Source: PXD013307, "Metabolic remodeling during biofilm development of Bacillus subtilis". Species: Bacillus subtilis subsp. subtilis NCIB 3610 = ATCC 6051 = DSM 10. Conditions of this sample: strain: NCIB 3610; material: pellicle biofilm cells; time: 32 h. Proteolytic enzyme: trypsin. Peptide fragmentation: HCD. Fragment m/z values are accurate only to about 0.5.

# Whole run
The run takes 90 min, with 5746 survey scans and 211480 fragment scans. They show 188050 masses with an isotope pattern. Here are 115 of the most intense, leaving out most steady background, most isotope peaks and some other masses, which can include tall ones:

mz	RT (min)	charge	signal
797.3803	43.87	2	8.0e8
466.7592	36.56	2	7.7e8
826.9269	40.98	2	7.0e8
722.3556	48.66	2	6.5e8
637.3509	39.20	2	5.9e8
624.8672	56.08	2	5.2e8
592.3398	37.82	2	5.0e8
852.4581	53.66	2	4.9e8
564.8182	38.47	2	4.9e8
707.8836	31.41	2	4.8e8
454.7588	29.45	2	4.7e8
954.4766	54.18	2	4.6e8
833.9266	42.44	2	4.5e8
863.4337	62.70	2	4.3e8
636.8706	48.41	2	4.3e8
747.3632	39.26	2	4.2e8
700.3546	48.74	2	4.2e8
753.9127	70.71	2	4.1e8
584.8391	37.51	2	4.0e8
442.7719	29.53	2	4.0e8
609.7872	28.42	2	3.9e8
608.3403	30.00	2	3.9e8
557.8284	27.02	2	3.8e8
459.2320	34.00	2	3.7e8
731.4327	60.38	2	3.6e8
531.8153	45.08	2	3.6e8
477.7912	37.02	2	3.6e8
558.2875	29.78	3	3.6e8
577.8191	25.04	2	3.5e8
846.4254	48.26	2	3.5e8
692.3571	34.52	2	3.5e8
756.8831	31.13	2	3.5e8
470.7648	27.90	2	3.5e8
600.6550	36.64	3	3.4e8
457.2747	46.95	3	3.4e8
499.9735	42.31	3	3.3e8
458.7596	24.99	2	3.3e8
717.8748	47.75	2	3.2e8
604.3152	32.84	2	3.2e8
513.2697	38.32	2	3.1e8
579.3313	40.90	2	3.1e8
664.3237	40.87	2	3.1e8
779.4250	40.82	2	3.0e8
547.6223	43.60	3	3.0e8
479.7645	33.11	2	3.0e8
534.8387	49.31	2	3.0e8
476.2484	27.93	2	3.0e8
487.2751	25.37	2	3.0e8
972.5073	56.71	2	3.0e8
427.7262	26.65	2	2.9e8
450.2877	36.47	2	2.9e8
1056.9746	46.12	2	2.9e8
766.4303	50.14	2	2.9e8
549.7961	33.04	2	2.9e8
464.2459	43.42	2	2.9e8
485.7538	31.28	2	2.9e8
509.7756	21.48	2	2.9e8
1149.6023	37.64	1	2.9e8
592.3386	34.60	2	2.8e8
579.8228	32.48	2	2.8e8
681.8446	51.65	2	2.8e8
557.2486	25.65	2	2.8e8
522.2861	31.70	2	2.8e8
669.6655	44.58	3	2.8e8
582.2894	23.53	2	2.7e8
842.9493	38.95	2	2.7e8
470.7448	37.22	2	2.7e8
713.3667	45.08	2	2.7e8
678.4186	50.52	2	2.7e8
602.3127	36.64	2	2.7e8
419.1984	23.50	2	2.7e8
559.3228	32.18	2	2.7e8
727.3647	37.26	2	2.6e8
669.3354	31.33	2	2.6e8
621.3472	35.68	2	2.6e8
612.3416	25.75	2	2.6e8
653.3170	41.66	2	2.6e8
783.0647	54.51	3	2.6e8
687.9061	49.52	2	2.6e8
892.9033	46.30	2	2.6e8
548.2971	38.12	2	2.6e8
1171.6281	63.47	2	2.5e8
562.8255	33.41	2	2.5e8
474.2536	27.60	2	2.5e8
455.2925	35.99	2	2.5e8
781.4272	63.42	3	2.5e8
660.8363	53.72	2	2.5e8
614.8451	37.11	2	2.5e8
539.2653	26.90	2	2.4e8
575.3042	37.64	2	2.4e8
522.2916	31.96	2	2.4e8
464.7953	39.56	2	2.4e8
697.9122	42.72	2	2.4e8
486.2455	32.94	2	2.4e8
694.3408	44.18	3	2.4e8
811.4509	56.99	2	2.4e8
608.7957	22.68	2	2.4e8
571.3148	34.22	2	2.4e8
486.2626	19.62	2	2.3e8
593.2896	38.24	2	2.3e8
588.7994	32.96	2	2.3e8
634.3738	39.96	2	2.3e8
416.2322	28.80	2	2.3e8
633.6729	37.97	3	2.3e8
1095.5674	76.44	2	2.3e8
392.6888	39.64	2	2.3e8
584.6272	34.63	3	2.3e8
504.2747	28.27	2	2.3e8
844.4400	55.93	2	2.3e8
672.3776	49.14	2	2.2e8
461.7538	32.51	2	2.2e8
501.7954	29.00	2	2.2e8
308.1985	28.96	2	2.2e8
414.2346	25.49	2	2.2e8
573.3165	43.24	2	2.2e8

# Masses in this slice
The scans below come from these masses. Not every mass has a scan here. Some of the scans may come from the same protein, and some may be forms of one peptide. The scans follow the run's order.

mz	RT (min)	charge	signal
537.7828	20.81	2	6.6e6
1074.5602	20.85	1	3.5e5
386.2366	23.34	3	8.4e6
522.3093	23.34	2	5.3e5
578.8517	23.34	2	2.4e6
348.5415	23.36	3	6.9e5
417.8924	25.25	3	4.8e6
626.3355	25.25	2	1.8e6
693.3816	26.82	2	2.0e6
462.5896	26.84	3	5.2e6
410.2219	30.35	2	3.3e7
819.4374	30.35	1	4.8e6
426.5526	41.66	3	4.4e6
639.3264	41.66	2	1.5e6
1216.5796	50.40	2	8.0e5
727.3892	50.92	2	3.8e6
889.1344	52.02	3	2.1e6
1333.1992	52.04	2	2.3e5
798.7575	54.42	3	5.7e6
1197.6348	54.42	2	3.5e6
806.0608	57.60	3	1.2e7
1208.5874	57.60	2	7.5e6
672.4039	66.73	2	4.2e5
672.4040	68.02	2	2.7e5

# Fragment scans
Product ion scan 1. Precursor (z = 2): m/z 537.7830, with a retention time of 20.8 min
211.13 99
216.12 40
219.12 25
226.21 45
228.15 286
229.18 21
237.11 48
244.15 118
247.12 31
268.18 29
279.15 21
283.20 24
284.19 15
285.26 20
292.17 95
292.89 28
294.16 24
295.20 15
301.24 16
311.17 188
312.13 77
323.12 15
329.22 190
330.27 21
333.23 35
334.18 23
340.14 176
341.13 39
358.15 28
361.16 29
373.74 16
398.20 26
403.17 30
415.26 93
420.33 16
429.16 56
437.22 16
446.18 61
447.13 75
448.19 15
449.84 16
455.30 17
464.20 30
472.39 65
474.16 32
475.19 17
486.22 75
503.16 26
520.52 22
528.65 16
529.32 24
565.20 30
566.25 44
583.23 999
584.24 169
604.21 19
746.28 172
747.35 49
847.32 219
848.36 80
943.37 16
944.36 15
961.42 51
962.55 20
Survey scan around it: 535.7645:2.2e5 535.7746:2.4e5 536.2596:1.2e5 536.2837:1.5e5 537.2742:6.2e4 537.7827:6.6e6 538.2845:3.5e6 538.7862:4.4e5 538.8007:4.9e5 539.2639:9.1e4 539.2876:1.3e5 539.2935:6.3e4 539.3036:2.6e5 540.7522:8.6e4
Peak labels:
- y2+, 244.15
- y3+, 358.15
- y4+, 415.26
- y5+, 486.22
- y6+, 583.23
- y6++, 292.17
- y7+, 746.28
- y8+, 847.32
- y9+, 961.42
- b2+, 228.15
- b3+, 329.22
- y2-H2O+, 226.21
- y3-H2O+, 340.14
- y4-NH3+, 398.20
- y6-NH3+, 566.25
- b2-NH3+, 211.13
- b3-H2O+, 311.17
- b4-H2O+, 474.16
- a4+, 464.20
- y6+ M+1, 584.24
- y7+ M+1, 747.35
- y8+ M+1, 848.36
- y9+ M+1, 962.55
Hits: {"LNTYPAGNPK": 0.99}
From: Dimodular nonribosomal peptide synthase (dhbF, P45745)

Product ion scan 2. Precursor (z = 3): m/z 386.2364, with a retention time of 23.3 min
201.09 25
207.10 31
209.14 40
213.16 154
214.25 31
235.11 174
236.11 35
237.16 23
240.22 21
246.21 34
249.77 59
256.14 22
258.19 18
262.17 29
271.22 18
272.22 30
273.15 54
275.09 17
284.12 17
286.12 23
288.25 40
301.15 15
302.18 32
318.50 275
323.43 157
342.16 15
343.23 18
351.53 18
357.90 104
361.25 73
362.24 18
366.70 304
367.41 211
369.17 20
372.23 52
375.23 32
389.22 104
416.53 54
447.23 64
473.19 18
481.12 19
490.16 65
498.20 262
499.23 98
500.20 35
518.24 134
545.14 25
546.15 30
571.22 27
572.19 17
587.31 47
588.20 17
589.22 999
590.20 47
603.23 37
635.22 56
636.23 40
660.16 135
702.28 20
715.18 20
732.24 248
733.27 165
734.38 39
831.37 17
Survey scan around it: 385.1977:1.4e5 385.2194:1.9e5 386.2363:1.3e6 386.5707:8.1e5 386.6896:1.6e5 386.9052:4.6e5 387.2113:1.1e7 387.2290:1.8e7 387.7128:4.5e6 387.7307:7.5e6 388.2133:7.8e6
Peak labels:
- y2+, 262.17
- y3+, 361.25
- y4+, 498.20
- y5+, 635.22
- y5++, 318.50
- y6+, 732.24
- y6++, 366.70
- b2+, 213.16
- y6-H2O++, 357.90
- y3+ M+1, 362.24
- y4+ M+1, 499.23
Hits: {"LVIVPHHVSR": 0.99}
From: Dimodular nonribosomal peptide synthase (dhbF, P45745)

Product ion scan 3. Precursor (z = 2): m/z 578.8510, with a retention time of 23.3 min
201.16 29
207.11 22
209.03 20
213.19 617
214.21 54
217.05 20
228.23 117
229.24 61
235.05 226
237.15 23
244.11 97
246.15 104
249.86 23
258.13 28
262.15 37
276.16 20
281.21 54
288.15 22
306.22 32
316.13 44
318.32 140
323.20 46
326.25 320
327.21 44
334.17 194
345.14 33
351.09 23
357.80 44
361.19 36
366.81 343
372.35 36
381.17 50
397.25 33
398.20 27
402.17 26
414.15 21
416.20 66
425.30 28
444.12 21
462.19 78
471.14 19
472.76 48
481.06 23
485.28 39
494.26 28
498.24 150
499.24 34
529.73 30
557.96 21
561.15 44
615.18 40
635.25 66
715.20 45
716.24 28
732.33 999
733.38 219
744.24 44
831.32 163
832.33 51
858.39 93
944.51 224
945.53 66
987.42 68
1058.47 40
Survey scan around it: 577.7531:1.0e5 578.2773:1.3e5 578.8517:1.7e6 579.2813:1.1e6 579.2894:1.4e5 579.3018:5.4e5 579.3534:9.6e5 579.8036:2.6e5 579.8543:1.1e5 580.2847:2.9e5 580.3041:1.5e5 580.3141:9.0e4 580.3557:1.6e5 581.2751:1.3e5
Same neutral mass as scan 2, in a different charge state and at about the same time. Recurring here: scan 2's b2+, y2+, y3+, y4+, y5+, y5++, y6+ and y6++.
Peak labels:
- y2+, 262.15
- y3+, 361.19
- y4+, 498.24
- y5+, 635.25
- y5++, 318.32
- y6+, 732.33
- y6++, 366.81
- y7+, 831.32
- y7++, 416.20
- y8+, 944.51
- y8++, 472.76
- b2+, 213.19
- b3+, 326.25
- b4+, 425.30
- y2-H2O+, 244.11
- a4+, 397.25
- y4+ M+1, 499.24
- y6+ M+1, 733.38
- y7+ M+1, 832.33
- y8+ M+1, 945.53
Hits: {"LVIVPHHVSR": 0.99}
From: Dimodular nonribosomal peptide synthase (dhbF, P45745)

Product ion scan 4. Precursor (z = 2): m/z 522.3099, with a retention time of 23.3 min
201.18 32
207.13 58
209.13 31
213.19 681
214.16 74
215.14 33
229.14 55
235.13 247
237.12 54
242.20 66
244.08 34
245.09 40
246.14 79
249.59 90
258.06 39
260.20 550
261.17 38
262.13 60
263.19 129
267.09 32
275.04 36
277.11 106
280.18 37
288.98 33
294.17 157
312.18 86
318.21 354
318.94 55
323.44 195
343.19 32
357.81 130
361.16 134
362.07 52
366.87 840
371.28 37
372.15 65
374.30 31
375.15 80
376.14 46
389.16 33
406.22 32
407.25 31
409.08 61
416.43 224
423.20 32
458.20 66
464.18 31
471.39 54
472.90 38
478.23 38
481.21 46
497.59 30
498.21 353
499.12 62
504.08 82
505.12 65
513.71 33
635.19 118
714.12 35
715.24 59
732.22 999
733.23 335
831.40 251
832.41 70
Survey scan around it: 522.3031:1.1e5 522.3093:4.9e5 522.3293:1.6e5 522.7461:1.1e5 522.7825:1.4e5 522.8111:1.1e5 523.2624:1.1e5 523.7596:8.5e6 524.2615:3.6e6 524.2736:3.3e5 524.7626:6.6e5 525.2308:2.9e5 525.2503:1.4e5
Compared with scan 2, this peptide measures about 113.08 Da lighter. The two peak together, so the shorter may have broken off the longer in the ion source. Shared peaks include scan 2's y2+, y3+, y4+, y5+, y5++, y6+ and y6++.
Peak labels:
- y2+, 262.13
- y3+, 361.16
- y4+, 498.21
- y4++, 249.59
- y5+, 635.19
- y5++, 318.21
- y6+, 732.22
- y6++, 366.87
- y7+, 831.40
- y7++, 416.43
- b2+, 213.19
- b3+, 312.18
- y2-H2O+, 244.08
- y2-NH3+, 245.09
- y3-H2O+, 343.19
- y4-NH3+, 481.21
- y6-H2O++, 357.81
- b3-H2O+, 294.17
- y4+ M+1, 499.12
- y6+ M+1, 733.23
- y7+ M+1, 832.41
Hits: {"VIVPHHVSR": 0.99}
From: Dimodular nonribosomal peptide synthase (dhbF, P45745)

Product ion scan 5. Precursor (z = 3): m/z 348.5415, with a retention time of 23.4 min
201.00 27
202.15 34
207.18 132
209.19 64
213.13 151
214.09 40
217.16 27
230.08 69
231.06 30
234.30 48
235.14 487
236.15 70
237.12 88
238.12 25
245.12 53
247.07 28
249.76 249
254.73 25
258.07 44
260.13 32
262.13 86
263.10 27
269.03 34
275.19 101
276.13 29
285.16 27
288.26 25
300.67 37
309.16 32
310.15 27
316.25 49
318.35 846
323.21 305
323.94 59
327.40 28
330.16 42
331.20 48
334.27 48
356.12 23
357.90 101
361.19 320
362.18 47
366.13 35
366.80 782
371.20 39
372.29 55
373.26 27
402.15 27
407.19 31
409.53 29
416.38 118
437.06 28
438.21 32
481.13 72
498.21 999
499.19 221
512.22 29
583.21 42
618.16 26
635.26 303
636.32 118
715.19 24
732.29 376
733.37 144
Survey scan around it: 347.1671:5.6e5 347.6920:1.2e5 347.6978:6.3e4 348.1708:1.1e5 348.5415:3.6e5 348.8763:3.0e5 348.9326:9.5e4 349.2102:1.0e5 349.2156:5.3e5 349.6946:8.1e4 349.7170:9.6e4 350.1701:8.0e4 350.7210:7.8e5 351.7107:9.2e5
The same neutral mass as scan 4, in a different charge state and at about the same time. The peaks in common include scan 4's y3+, y4+, y4++, y5+, y5++, y6+, y6++ and y7++.
Peak labels:
- y2+, 262.13
- y3+, 361.19
- y4+, 498.21
- y4++, 249.76
- y5+, 635.26
- y5++, 318.35
- y6+, 732.29
- y6++, 366.80
- y7++, 416.38
- b2+, 213.13
- y3+ M+1, 362.18
- y4+ M+1, 499.19
- y5+ M+1, 636.32
- y6+ M+1, 733.37
Hits: {"VIVPHHVSR": 0.99}
From: Dimodular nonribosomal peptide synthase (dhbF, P45745)

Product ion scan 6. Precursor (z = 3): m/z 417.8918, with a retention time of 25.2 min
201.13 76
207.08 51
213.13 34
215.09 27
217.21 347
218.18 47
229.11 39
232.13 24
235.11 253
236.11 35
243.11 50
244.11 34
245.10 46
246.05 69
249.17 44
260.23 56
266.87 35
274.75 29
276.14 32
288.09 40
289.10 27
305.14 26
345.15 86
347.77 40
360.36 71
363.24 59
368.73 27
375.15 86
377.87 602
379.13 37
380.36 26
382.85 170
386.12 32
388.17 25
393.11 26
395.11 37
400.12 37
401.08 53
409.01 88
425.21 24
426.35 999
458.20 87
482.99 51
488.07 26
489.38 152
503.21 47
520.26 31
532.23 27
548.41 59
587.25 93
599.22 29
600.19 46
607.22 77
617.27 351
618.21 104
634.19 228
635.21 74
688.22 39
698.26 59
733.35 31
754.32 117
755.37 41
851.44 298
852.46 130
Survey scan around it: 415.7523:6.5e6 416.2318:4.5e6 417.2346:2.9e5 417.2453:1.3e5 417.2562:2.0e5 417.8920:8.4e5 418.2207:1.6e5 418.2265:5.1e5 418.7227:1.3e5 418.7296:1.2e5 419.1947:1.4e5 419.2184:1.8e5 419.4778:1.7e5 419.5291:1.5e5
Peak labels:
- y2+, 276.14
- y3+, 375.15
- y5+, 617.27
- y6+, 754.32
- y6++, 377.87
- y7+, 851.44
- y7++, 426.35
- b3+, 288.09
- b4+, 401.08
- y5+ M+1, 618.21
- y6+ M+1, 755.37
- y7+ M+1, 852.46
Hits: {"GVMIPHQNVTR": 0.99}
From: Dimodular nonribosomal peptide synthase (dhbF, P45745)

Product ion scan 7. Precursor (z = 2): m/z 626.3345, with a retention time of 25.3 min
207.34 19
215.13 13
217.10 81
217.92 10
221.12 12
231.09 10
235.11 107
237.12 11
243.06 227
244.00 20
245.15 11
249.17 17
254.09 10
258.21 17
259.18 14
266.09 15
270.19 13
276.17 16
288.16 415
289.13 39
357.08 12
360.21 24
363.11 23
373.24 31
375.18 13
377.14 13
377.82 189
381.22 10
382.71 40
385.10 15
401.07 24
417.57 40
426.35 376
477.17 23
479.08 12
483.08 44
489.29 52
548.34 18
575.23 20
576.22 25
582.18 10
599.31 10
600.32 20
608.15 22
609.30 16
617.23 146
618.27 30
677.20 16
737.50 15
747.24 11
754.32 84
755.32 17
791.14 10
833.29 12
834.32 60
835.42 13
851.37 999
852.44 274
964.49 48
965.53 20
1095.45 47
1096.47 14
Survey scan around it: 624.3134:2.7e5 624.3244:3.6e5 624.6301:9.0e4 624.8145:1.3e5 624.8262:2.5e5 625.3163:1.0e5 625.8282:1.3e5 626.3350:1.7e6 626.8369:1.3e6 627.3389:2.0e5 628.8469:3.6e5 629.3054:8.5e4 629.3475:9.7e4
Same neutral mass as scan 6, at another charge and at about the same time. Recurring here: scan 6's b3+, b4+, y6+, y6++, y7+ and y7++.
Peak labels:
- y4+, 489.29
- y6+, 754.32
- y6++, 377.82
- y7+, 851.37
- y7++, 426.35
- y8+, 964.49
- y9+, 1095.45
- b3+, 288.16
- b4+, 401.07
- y7-NH3+, 834.32
- a4+, 373.24
- y6+ M+1, 755.32
- y7-NH3+ M+1, 835.42
- y7+ M+1, 852.44
- y8+ M+1, 965.53
- y9+ M+1, 1096.47
Hits: {"GVMIPHQNVTR": 0.99}
From: Dimodular nonribosomal peptide synthase (dhbF, P45745)

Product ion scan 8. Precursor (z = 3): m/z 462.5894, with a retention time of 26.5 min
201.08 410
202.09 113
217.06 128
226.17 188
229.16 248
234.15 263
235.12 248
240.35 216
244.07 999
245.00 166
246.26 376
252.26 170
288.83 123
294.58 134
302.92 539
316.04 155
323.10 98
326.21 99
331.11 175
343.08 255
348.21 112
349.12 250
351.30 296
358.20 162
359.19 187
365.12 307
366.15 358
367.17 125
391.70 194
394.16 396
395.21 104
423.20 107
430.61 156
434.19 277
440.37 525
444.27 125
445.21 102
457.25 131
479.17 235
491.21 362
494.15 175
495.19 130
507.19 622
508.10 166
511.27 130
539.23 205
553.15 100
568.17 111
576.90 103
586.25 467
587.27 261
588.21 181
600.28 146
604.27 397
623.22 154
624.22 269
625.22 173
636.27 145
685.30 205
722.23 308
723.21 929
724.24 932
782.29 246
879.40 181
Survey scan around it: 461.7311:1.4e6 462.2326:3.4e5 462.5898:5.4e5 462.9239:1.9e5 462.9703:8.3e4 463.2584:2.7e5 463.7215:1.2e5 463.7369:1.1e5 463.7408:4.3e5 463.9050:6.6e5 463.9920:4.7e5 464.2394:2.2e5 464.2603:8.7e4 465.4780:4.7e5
Peak labels:
- y2+, 244.07
- y4+, 457.25
- y5+, 586.25
- y6+, 685.30
- y7+, 782.29
- y8+, 879.40
- y8++, 440.37
- b4+, 394.16
- b5+, 507.19
- b6+, 604.27
- b6++, 302.92
- b7++, 351.30
- a5+, 479.17
- a3+ or y4++, 229.16
- y3+ or y6++, 343.08
- y7++ or b8-H2O++, 391.70
- b4+ M+1, 395.21
- b5+ M+1, 508.10
Hits: {"AANHIPPVENVPK": 0.99}
From: Dimodular nonribosomal peptide synthase (dhbF, P45745)

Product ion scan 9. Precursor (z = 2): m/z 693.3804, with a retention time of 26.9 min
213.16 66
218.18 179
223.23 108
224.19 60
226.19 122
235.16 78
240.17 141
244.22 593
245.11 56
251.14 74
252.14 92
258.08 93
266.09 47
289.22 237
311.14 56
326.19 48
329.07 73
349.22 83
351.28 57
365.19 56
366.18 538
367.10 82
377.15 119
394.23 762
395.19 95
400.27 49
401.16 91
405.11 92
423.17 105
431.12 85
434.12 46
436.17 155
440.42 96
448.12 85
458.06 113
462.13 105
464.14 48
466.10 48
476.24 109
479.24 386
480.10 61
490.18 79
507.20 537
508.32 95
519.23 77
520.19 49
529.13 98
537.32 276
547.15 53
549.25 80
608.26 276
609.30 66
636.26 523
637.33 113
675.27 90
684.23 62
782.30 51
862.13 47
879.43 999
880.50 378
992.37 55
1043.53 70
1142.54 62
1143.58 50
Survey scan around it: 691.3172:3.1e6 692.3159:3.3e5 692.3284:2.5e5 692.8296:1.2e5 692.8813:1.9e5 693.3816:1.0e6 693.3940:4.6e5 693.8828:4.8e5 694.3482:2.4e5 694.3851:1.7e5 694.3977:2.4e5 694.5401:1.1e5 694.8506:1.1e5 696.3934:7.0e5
The same neutral mass as scan 8, in a different charge state and at about the same time. Recurring here: scan 8's b4+, b5+, y2+, y8+ and y8++.
Peak labels:
- y2+, 244.22
- y8+, 879.43
- y8++, 440.42
- b4+, 394.23
- b5+, 507.20
- b10+, 1043.53
- b11+, 1142.54
- y2-H2O+, 226.19
- y3-NH3+, 326.19
- b3-NH3+, 240.17
- b4-NH3+, 377.15
- b5-NH3+, 490.18
- a4+, 366.18
- a5+, 479.24
- b4+ M+1, 395.19
- b5+ M+1, 508.32
- y8+ M+1, 880.50
- b11+ M+1, 1143.58
Hits: {"AANHIPPVENVPK": 0.99}
From: Dimodular nonribosomal peptide synthase (dhbF, P45745)

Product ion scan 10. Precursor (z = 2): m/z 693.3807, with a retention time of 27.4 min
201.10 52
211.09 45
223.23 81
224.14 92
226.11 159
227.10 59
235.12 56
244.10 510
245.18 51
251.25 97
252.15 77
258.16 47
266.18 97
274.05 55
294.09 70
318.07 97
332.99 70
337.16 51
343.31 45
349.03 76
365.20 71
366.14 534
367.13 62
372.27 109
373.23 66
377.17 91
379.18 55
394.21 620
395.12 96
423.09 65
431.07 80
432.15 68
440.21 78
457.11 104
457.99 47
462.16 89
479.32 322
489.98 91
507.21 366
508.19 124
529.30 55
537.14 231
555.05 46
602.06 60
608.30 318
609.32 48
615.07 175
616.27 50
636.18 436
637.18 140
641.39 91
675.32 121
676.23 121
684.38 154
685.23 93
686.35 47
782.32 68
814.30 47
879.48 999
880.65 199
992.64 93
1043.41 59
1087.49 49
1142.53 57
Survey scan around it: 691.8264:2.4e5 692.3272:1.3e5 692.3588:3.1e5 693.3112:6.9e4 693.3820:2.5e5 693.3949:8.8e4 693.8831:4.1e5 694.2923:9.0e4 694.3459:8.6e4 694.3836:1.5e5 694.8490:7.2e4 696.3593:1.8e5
The same neutral mass as scan 8, at another charge. Recurring here: that scan's b4+, b5+, y2+, y4+ and y8+.
Peak labels:
- y2+, 244.10
- y4+, 457.11
- y8+, 879.48
- y9+, 992.64
- b4+, 394.21
- b5+, 507.21
- b10+, 1043.41
- b11+, 1142.53
- y2-H2O+, 226.11
- b4-NH3+, 377.17
- a4+, 366.14
- a5+, 479.32
- b4+ M+1, 395.12
- b5+ M+1, 508.19
- y8+ M+1, 880.65
Hits: {"AANHIPPVENVPK": 0.99}
From: Dimodular nonribosomal peptide synthase (dhbF, P45745)

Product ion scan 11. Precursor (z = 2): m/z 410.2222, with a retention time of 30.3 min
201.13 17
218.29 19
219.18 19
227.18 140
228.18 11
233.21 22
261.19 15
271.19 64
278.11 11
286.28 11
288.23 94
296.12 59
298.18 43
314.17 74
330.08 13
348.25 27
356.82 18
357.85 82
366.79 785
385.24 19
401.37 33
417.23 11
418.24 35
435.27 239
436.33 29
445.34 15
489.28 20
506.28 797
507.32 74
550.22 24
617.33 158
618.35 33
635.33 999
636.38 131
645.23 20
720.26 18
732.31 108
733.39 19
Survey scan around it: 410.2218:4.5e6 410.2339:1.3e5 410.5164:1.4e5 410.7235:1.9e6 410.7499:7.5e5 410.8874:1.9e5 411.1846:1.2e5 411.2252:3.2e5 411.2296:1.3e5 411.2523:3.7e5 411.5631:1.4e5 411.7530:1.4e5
Peak labels:
- y2+, 288.23
- y3+, 435.27
- y4+, 506.28
- y5+, 635.33
- y6+, 732.31
- y6++, 366.79
- b3+, 314.17
- y2-NH3+, 271.19
- y3-NH3+, 418.24
- y4-NH3+, 489.28
- y6-H2O++, 357.85
- b3-H2O+, 296.12
- y5-H2O+ or a6+, 617.33
- parent-H2O++, 401.37
- y3+ M+1, 436.33
- y4+ M+1, 507.32
- y5+ M+1, 636.38
- y6+ M+1, 733.39
Hits: {"SPEAFLR": 0.99}
From: Dimodular nonribosomal peptide synthase (dhbF, P45745)

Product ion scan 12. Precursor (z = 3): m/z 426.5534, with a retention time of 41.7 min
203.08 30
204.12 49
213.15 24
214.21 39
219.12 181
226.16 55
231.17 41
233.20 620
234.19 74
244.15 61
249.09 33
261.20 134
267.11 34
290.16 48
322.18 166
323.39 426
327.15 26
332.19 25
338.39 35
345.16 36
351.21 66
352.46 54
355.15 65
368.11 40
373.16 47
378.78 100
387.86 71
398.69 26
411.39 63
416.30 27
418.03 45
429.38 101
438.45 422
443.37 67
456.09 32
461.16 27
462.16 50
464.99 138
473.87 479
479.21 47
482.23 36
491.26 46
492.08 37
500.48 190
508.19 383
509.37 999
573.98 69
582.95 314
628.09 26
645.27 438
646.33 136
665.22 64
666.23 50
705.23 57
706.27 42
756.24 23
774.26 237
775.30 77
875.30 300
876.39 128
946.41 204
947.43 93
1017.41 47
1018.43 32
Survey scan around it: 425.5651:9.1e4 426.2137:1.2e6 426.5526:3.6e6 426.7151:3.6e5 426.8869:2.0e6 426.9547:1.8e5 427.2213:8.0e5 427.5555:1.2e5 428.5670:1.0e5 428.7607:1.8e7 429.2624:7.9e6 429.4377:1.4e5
Peak labels:
- y2+, 322.18
- y3+, 508.19
- y4+, 645.27
- y4++, 323.39
- y5+, 774.26
- y6+, 875.30
- y6++, 438.45
- y7+, 946.41
- y7++, 473.87
- y8+, 1017.41
- y8++, 509.37
- y9++, 582.95
- b2+, 261.20
- b3+, 332.19
- y5-H2O++, 378.78
- y6-H2O++, 429.38
- y8-H2O++, 500.48
- a2+, 233.20
- y7-H2O++ or y7-NH3++, 464.99
- y4+ M+1, 646.33
- y5+ M+1, 775.30
- y6+ M+1, 876.39
- y7+ M+1, 947.43
- y8+ M+1, 1018.43
Hits: {"LFAATEHWFR": 0.99}
From: Dimodular nonribosomal peptide synthase (dhbF, P45745)

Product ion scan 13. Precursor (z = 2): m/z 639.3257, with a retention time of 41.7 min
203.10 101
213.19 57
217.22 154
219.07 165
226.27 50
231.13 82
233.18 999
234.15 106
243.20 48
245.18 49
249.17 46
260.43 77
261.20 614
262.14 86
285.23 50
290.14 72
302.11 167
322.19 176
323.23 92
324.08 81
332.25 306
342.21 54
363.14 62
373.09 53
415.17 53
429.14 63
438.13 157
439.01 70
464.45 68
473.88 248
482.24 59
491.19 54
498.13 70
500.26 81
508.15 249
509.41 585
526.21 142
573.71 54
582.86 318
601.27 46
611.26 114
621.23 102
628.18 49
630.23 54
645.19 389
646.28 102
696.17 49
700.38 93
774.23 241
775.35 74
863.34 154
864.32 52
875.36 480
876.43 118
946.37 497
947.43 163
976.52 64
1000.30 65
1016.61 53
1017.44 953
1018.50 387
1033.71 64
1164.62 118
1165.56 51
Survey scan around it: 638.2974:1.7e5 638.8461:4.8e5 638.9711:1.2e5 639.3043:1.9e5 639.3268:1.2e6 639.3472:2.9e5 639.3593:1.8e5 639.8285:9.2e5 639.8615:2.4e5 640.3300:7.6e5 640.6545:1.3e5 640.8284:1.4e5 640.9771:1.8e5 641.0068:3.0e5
The same neutral mass as scan 12, at another charge and at about the same time. The peaks in common include that scan's y5+, y6+, y6++, y7+, y7++, y8+, y8++ and y9++.
Peak labels:
- y2+, 322.19
- y3+, 508.15
- y4+, 645.19
- y5+, 774.23
- y6+, 875.36
- y6++, 438.13
- y7+, 946.37
- y7++, 473.88
- y8+, 1017.44
- y8++, 509.41
- y9+, 1164.62
- y9++, 582.86
- b2+, 261.20
- b3+, 332.25
- y3-NH3+, 491.19
- y4-NH3+, 628.18
- y8-NH3+, 1000.30
- y8-H2O++, 500.26
- b2-H2O+, 243.20
- a2+, 233.18
- parent-H2O++, 630.23
- y4+ M+1, 646.28
- y5+ M+1, 775.35
- y6+ M+1, 876.43
- y7+ M+1, 947.43
- y8+ M+1, 1018.50
- y9+ M+1, 1165.56
Hits: {"LFAATEHWFR": 0.99}
From: Dimodular nonribosomal peptide synthase (dhbF, P45745)

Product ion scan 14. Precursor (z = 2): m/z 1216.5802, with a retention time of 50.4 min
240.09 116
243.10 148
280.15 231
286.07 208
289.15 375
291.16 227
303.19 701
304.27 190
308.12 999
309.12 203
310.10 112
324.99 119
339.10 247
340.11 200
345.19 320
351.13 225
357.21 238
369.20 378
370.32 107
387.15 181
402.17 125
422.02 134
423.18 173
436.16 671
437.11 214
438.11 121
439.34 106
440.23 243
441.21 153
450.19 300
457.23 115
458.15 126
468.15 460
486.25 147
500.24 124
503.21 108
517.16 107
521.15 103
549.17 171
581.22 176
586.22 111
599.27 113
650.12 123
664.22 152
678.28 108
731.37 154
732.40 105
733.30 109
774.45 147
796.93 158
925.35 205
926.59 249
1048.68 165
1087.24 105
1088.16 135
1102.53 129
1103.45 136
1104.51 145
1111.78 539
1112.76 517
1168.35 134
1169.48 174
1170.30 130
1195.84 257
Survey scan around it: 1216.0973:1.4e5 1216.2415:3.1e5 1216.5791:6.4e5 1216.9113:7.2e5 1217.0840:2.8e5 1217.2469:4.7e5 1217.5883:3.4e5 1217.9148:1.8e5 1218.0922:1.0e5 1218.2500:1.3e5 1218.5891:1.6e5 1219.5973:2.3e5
Peak labels:
- y4+, 503.21
- y5+, 650.12
- b3+, 286.07
- b4+, 387.15
- b5+, 486.25
- b6+, 599.27
- b4-H2O+, 369.20
- b5-H2O+, 468.15
- b6-H2O+, 581.22
- a5+, 458.15
- y7+ or b9-NH3+, 925.35
- b4-H2O+ M+1, 370.32
Hits: {"EGVTVLNQTPSAFYQFM(+15.99)QAER": 0.99}
From: Dimodular nonribosomal peptide synthase (dhbF, P45745)

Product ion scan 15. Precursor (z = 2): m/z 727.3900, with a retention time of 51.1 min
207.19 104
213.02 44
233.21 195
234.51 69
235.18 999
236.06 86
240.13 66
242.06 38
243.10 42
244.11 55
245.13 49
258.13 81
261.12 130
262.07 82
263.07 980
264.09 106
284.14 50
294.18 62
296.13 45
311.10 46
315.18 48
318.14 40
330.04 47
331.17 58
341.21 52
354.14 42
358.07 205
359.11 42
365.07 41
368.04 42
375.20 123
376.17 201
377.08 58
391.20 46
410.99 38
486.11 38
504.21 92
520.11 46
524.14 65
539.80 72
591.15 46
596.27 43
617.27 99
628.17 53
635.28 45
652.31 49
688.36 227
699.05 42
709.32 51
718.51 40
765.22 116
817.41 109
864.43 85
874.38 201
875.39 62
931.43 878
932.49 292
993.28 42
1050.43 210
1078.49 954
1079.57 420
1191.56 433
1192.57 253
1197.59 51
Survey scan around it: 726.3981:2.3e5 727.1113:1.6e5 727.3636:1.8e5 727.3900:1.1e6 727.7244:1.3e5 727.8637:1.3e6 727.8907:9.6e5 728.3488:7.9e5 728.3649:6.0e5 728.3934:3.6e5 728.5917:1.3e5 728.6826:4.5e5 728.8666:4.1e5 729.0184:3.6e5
Peak labels:
- y2+, 262.07
- y3+, 375.20
- y4+, 504.21
- y5+, 617.27
- y6+, 688.36
- y7+, 817.41
- y8+, 874.38
- y9+, 931.43
- y10+, 1078.49
- y10++, 539.80
- y11+, 1191.56
- y11++, 596.27
- b2+, 263.07
- b3+, 376.17
- b11+, 1192.57
- y2-H2O+, 244.11
- y4-H2O+, 486.11
- a2+, 235.18
- b3-H2O+ or y3-NH3+, 358.07
- parent-H2O++, 718.51
- b3+ M+1, 377.08
- y8+ M+1, 875.39
- y9+ M+1, 932.49
Hits: {"YVIFGGEALELSR": 0.99}
From: Dimodular nonribosomal peptide synthase (dhbF, P45745)

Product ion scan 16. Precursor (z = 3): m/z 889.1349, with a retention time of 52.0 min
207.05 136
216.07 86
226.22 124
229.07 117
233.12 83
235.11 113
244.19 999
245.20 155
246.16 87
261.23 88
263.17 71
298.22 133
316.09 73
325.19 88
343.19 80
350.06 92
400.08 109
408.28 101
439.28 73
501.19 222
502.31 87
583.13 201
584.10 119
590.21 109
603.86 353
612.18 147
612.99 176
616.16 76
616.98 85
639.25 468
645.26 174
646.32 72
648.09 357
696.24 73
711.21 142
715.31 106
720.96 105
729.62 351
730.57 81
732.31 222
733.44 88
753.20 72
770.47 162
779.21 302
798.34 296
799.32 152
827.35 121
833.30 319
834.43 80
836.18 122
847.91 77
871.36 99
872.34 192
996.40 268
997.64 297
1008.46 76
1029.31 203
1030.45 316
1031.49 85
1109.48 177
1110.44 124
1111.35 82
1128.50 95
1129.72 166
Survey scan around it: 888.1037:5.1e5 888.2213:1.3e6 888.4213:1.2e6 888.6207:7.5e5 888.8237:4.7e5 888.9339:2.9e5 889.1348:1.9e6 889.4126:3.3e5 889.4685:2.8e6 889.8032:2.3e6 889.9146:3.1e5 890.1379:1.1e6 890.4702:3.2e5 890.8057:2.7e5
Peak labels:
- y2+, 244.19
- y3+, 343.19
- y4+, 400.08
- y7+, 645.26
- y8+, 732.31
- y9+, 833.30
- y10+, 996.40
- y11+, 1109.48
- b6+, 711.21
- b7+, 798.34
- b9+, 1008.46
- b11++, 612.18
- b12++, 648.09
- b13++, 729.62
- b14++, 779.21
- y8-NH3+, 715.31
- b19-H2O++, 1030.45
- y5+ or b4+, 501.19
- b12-H2O++ or b12-NH3++, 639.25
- y7+ M+1, 646.32
- y8+ M+1, 733.44
- b7+ M+1, 799.32
- y9+ M+1, 834.43
- y11+ M+1, 1110.44
Hits: {"DRTQPLSPLNTAYVIYTSGSTGVPK": 0.99}
From: Dimodular nonribosomal peptide synthase (dhbF, P45745)

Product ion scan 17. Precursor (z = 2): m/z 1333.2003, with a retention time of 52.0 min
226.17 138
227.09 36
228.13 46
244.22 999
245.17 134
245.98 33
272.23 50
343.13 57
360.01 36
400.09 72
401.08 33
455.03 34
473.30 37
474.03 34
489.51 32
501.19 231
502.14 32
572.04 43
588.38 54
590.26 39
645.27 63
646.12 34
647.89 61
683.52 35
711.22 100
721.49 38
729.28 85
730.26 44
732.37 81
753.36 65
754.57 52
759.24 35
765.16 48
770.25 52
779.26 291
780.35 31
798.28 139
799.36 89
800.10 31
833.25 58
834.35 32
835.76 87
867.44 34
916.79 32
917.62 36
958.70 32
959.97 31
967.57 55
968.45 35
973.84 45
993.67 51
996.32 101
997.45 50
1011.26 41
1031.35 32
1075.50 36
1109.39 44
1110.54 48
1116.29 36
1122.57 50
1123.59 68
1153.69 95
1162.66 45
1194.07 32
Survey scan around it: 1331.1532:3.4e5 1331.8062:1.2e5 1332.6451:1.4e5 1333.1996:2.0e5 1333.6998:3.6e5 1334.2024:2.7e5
The same neutral mass as scan 16, in a different charge state and at about the same time. Shared peaks include scan 16's b14++, y3+, y4+, y7+, y8+, y9+, y10+ and y11+.
Peak labels:
- y3+, 343.13
- y4+, 400.09
- y6+, 588.38
- y7+, 645.27
- y8+, 732.37
- y9+, 833.25
- y10+, 996.32
- y11+, 1109.39
- b2+, 272.23
- b6+, 711.22
- b7+, 798.28
- b10+, 1122.57
- b13++, 729.28
- b14++, 779.26
- b15++, 835.76
- y2-H2O+, 226.17
- a8+, 867.44
- y2+ or a2+, 244.22
- b4+ or y5+, 501.19
- y7+ M+1, 646.12
- b7+ M+1, 799.36
- y9+ M+1, 834.35
- y10+ M+1, 997.45
Hits: {"DRTQPLSPLNTAYVIYTSGSTGVPK": 0.99}
From: Dimodular nonribosomal peptide synthase (dhbF, P45745)

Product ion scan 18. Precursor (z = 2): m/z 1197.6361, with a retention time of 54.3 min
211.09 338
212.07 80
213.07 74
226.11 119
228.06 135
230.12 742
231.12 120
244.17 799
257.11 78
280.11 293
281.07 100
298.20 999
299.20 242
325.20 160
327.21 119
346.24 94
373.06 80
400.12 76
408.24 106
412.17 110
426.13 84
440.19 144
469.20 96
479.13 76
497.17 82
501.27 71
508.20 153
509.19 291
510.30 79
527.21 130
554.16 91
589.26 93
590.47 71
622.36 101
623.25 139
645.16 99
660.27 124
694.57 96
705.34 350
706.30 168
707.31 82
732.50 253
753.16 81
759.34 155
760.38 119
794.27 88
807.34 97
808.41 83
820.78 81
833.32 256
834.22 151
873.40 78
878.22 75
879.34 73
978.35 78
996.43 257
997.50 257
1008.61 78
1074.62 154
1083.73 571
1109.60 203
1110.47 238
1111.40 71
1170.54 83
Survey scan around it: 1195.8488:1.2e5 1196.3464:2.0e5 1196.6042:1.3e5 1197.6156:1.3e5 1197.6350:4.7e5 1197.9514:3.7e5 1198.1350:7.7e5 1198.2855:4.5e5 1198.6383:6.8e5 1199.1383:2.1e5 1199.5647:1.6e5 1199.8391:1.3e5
Against scan 16, the neutral mass is about 271.13 Da lighter. The peaks in common include that scan's y2+, y4+, y8+, y9+, y10+ and y11+. Shifted by that mass: that scan's b6+ to 440.19 (b4+ here), b7+ to 527.21 (b5+ here).
Peak labels:
- y2+, 244.17
- y4+, 400.12
- y5+, 501.27
- y8+, 732.50
- y9+, 833.32
- y10+, 996.43
- y11+, 1109.60
- b2+, 230.12
- b3+, 327.21
- b4+, 440.19
- b5+, 527.21
- y2-H2O+, 226.11
- y3-H2O+, 325.20
- b5-H2O+, 509.19
- a4+, 412.17
- y9+ M+1, 834.22
Hits: {"TQPLSPLNTAYVIYTSGSTGVPK": 0.99}
From: Dimodular nonribosomal peptide synthase (dhbF, P45745)

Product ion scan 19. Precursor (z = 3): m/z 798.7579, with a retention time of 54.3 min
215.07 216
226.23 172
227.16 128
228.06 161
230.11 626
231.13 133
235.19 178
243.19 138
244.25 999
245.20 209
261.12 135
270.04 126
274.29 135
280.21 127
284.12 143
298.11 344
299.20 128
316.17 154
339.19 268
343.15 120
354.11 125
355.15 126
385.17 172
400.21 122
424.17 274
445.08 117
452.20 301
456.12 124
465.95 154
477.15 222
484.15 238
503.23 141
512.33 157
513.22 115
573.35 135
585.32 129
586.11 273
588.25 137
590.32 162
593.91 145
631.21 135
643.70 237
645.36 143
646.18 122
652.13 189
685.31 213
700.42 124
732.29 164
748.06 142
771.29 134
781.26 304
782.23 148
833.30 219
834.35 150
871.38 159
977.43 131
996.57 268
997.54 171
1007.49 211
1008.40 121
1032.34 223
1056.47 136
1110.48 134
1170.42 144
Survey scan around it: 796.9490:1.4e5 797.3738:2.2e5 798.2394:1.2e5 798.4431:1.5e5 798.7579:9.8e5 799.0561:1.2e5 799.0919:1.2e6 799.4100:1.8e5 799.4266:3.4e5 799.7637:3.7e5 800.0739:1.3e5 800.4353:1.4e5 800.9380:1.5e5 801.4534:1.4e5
Same neutral mass as scan 18, at another charge and at about the same time. Shared peaks include scan 18's b2+, y2+, y4+, y8+, y9+ and y10+.
Peak labels:
- y2+, 244.25
- y3+, 343.15
- y4+, 400.21
- y6+, 588.25
- y7+, 645.36
- y8+, 732.29
- y9+, 833.30
- y10+, 996.57
- b2+, 230.11
- b11++, 593.91
- b14++, 781.26
- y2-H2O+, 226.23
- y9+ M+1, 834.35
- y10+ M+1, 997.54
Hits: {"TQPLSPLNTAYVIYTSGSTGVPK": 0.90}
From: Dimodular nonribosomal peptide synthase (dhbF, P45745)

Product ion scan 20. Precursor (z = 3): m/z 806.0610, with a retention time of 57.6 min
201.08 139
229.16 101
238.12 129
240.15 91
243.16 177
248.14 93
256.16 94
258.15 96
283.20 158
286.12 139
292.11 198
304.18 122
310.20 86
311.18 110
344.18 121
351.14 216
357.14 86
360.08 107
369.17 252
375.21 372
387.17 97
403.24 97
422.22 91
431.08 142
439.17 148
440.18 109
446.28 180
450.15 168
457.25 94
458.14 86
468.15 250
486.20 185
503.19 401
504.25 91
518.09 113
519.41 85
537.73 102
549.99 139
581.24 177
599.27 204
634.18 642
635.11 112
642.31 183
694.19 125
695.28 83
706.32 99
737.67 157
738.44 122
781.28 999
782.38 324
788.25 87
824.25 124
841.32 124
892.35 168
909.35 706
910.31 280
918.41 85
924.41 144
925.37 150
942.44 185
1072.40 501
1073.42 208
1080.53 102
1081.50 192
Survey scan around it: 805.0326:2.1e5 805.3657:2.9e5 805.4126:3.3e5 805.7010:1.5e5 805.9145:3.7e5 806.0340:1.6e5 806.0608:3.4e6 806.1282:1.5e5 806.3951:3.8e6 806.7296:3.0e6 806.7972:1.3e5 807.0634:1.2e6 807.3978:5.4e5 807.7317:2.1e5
Against scan 14, this peptide measures about 15.98 Da lighter. Recurring here: that scan's b3+, b4+, b5+ and y4+. Shifted by that mass: that scan's y5+ to 634.18.
Peak labels:
- y2+, 304.18
- y3+, 375.21
- y4+, 503.19
- y5+, 634.18
- y6+, 781.28
- y7+, 909.35
- y8+, 1072.40
- y13++, 788.25
- b3+, 286.12
- b4+, 387.17
- b5+, 486.20
- b8+, 841.32
- b9+, 942.44
- b5-H2O+, 468.15
- b6-H2O+, 581.24
- b9-H2O+, 924.41
- b9-NH3+, 925.37
- a3+, 258.15
- y3-H2O+ or b7++, 357.14
- b6+ or b12++, 599.27
- y7-NH3+ or b16++, 892.35
- y4+ M+1, 504.25
- y5+ M+1, 635.11
- y6+ M+1, 782.38
- y7+ M+1, 910.31
- y8+ M+1, 1073.42
Hits: {"EGVTVLNQTPSAFYQFMQAER": 0.99}
From: Dimodular nonribosomal peptide synthase (dhbF, P45745)

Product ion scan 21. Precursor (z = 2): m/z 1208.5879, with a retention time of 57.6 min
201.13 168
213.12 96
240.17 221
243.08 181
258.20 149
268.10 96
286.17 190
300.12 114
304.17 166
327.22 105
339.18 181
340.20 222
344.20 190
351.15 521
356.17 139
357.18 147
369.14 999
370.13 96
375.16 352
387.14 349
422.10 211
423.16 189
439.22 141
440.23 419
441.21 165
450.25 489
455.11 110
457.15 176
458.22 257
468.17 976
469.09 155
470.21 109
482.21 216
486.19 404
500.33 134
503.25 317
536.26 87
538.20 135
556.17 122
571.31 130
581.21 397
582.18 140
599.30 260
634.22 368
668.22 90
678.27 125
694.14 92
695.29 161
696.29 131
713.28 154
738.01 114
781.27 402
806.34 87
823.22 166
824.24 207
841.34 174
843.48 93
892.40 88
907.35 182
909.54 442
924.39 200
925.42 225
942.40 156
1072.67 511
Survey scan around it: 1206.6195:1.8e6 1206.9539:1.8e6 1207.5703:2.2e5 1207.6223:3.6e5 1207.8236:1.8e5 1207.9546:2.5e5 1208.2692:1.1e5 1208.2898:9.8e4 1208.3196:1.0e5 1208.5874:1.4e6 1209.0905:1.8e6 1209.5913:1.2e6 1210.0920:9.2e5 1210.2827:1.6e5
Same neutral mass as scan 20, in a different charge state and at about the same time. The peaks in common include scan 20's b5+, b8+, b9+, y2+, y3+, y4+, y5+ and y6+.
Peak labels:
- y2+, 304.17
- y3+, 375.16
- y4+, 503.25
- y5+, 634.22
- y6+, 781.27
- y12++, 738.01
- b4+, 387.14
- b5+, 486.19
- b6+, 599.30
- b7+, 713.28
- b8+, 841.34
- b9+, 942.40
- y3-H2O+, 357.18
- y7-NH3+, 892.40
- b3-H2O+, 268.10
- b4-H2O+, 369.14
- b5-H2O+, 468.17
- b6-H2O+, 581.21
- b7-H2O+, 695.29
- b9-H2O+, 924.39
- b9-NH3+, 925.42
- a3+, 258.20
- a5+, 458.22
- a6+, 571.31
- b3+ or y2-H2O+, 286.17
- y15++ or y7+, 909.54
- b4-H2O+ M+1, 370.13
- b5-H2O+ M+1, 469.09
- b6-H2O+ M+1, 582.18
Hits: {"EGVTVLNQTPSAFYQFMQAER": 0.99}
From: Dimodular nonribosomal peptide synthase (dhbF, P45745)

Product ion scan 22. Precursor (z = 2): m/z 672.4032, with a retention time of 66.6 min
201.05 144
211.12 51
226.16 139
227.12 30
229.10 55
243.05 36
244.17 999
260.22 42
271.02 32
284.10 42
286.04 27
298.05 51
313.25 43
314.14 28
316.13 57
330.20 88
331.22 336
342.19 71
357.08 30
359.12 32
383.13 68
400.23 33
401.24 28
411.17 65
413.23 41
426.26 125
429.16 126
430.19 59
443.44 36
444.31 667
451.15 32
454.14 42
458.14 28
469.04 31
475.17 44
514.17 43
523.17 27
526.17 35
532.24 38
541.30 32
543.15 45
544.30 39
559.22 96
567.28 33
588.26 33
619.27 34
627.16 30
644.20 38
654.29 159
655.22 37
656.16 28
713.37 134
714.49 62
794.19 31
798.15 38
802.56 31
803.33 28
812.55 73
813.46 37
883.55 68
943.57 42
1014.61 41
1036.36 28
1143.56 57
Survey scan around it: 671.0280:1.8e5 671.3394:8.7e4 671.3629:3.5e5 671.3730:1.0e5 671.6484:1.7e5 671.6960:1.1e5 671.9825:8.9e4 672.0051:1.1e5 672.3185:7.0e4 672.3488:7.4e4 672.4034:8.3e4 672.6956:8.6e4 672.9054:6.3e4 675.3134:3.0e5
Peak labels:
- y2+, 260.22
- y3+, 359.12
- y4+, 430.19
- y7+, 713.37
- y8+, 812.55
- y9+, 883.55
- y10+, 1014.61
- y11+, 1143.56
- b2+, 201.05
- b3+, 330.20
- b5+, 532.24
- y2-NH3+, 243.05
- y3-NH3+, 342.19
- y4-NH3+, 413.23
- b5-H2O+, 514.17
- y7+ M+1, 714.49
- y8+ M+1, 813.46
Hits: {"SLEMAVGLLAVLK": 0.99}
From: Dimodular nonribosomal peptide synthase (dhbF, P45745)

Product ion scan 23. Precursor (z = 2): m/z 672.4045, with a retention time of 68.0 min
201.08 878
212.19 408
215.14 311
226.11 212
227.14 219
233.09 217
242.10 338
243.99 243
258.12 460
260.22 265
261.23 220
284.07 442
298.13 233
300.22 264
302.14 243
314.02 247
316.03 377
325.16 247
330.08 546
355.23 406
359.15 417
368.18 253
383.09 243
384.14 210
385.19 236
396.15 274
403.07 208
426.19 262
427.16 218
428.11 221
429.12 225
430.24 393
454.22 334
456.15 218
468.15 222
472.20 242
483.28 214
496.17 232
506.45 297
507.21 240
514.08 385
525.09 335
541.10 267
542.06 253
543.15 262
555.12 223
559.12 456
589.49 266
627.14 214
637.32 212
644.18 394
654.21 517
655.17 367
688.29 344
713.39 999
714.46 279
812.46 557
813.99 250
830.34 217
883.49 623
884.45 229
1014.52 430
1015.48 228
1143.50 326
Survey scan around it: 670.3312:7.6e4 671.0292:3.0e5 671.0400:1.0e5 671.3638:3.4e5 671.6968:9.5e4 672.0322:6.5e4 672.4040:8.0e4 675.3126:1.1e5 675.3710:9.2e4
The same precursor as scan 22. Recurring here: scan 22's y2+, y3+, y4+, y7+, y8+, y9+, y10+ and y11+.
Peak labels:
- y2+, 260.22
- y3+, 359.15
- y4+, 430.24
- y5+, 543.15
- y7+, 713.39
- y8+, 812.46
- y9+, 883.49
- y10+, 1014.52
- y11+, 1143.50
- b2+, 201.08
- b3+, 330.08
- b7+, 688.29
- y2-H2O+, 242.10
- b5-H2O+, 514.08
- a3+, 302.14
- y7+ M+1, 714.46
- y9+ M+1, 884.45
- y10+ M+1, 1015.48
Hits: {"SLEMAVGLLAVLK": 0.99}
From: Dimodular nonribosomal peptide synthase (dhbF, P45745)

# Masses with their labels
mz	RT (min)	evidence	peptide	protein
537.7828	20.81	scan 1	LNTYPAGNPK	dhbF
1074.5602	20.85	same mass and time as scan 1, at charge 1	LNTYPAGNPK	dhbF
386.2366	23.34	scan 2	LVIVPHHVSR	dhbF
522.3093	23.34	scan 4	VIVPHHVSR	dhbF
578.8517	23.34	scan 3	LVIVPHHVSR	dhbF
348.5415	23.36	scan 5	VIVPHHVSR	dhbF
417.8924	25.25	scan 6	GVMIPHQNVTR	dhbF
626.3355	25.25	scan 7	GVMIPHQNVTR	dhbF
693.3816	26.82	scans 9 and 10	AANHIPPVENVPK	dhbF
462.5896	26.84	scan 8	AANHIPPVENVPK	dhbF
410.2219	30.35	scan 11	SPEAFLR	dhbF
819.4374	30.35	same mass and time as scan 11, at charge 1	SPEAFLR	dhbF
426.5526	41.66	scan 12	LFAATEHWFR	dhbF
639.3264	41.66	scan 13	LFAATEHWFR	dhbF
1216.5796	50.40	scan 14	EGVTVLNQTPSAFYQFM(+15.99)QAER	dhbF
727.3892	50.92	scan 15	YVIFGGEALELSR	dhbF
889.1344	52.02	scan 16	DRTQPLSPLNTAYVIYTSGSTGVPK	dhbF
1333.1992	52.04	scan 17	DRTQPLSPLNTAYVIYTSGSTGVPK	dhbF
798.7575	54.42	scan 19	TQPLSPLNTAYVIYTSGSTGVPK	dhbF
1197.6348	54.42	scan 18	TQPLSPLNTAYVIYTSGSTGVPK	dhbF
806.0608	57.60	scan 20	EGVTVLNQTPSAFYQFMQAER	dhbF
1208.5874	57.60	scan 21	EGVTVLNQTPSAFYQFMQAER	dhbF
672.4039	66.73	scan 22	SLEMAVGLLAVLK	dhbF
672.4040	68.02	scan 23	SLEMAVGLLAVLK	dhbF

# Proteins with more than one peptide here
- Scans 1, 2, 3, 4, 5, 6, 7, 8, 9, 10, 11, 12, 13, 14, 15, 16, 17, 18, 19, 20, 21, 22 and 23: 12 peptides of Dimodular nonribosomal peptide synthase (dhbF, P45745). These scans cover residues 1574-1586, 1621-1633, 1645-1654, 1657-1702, 1734-1750, 1755-1775 and 1788-1800 of its 2378 residues.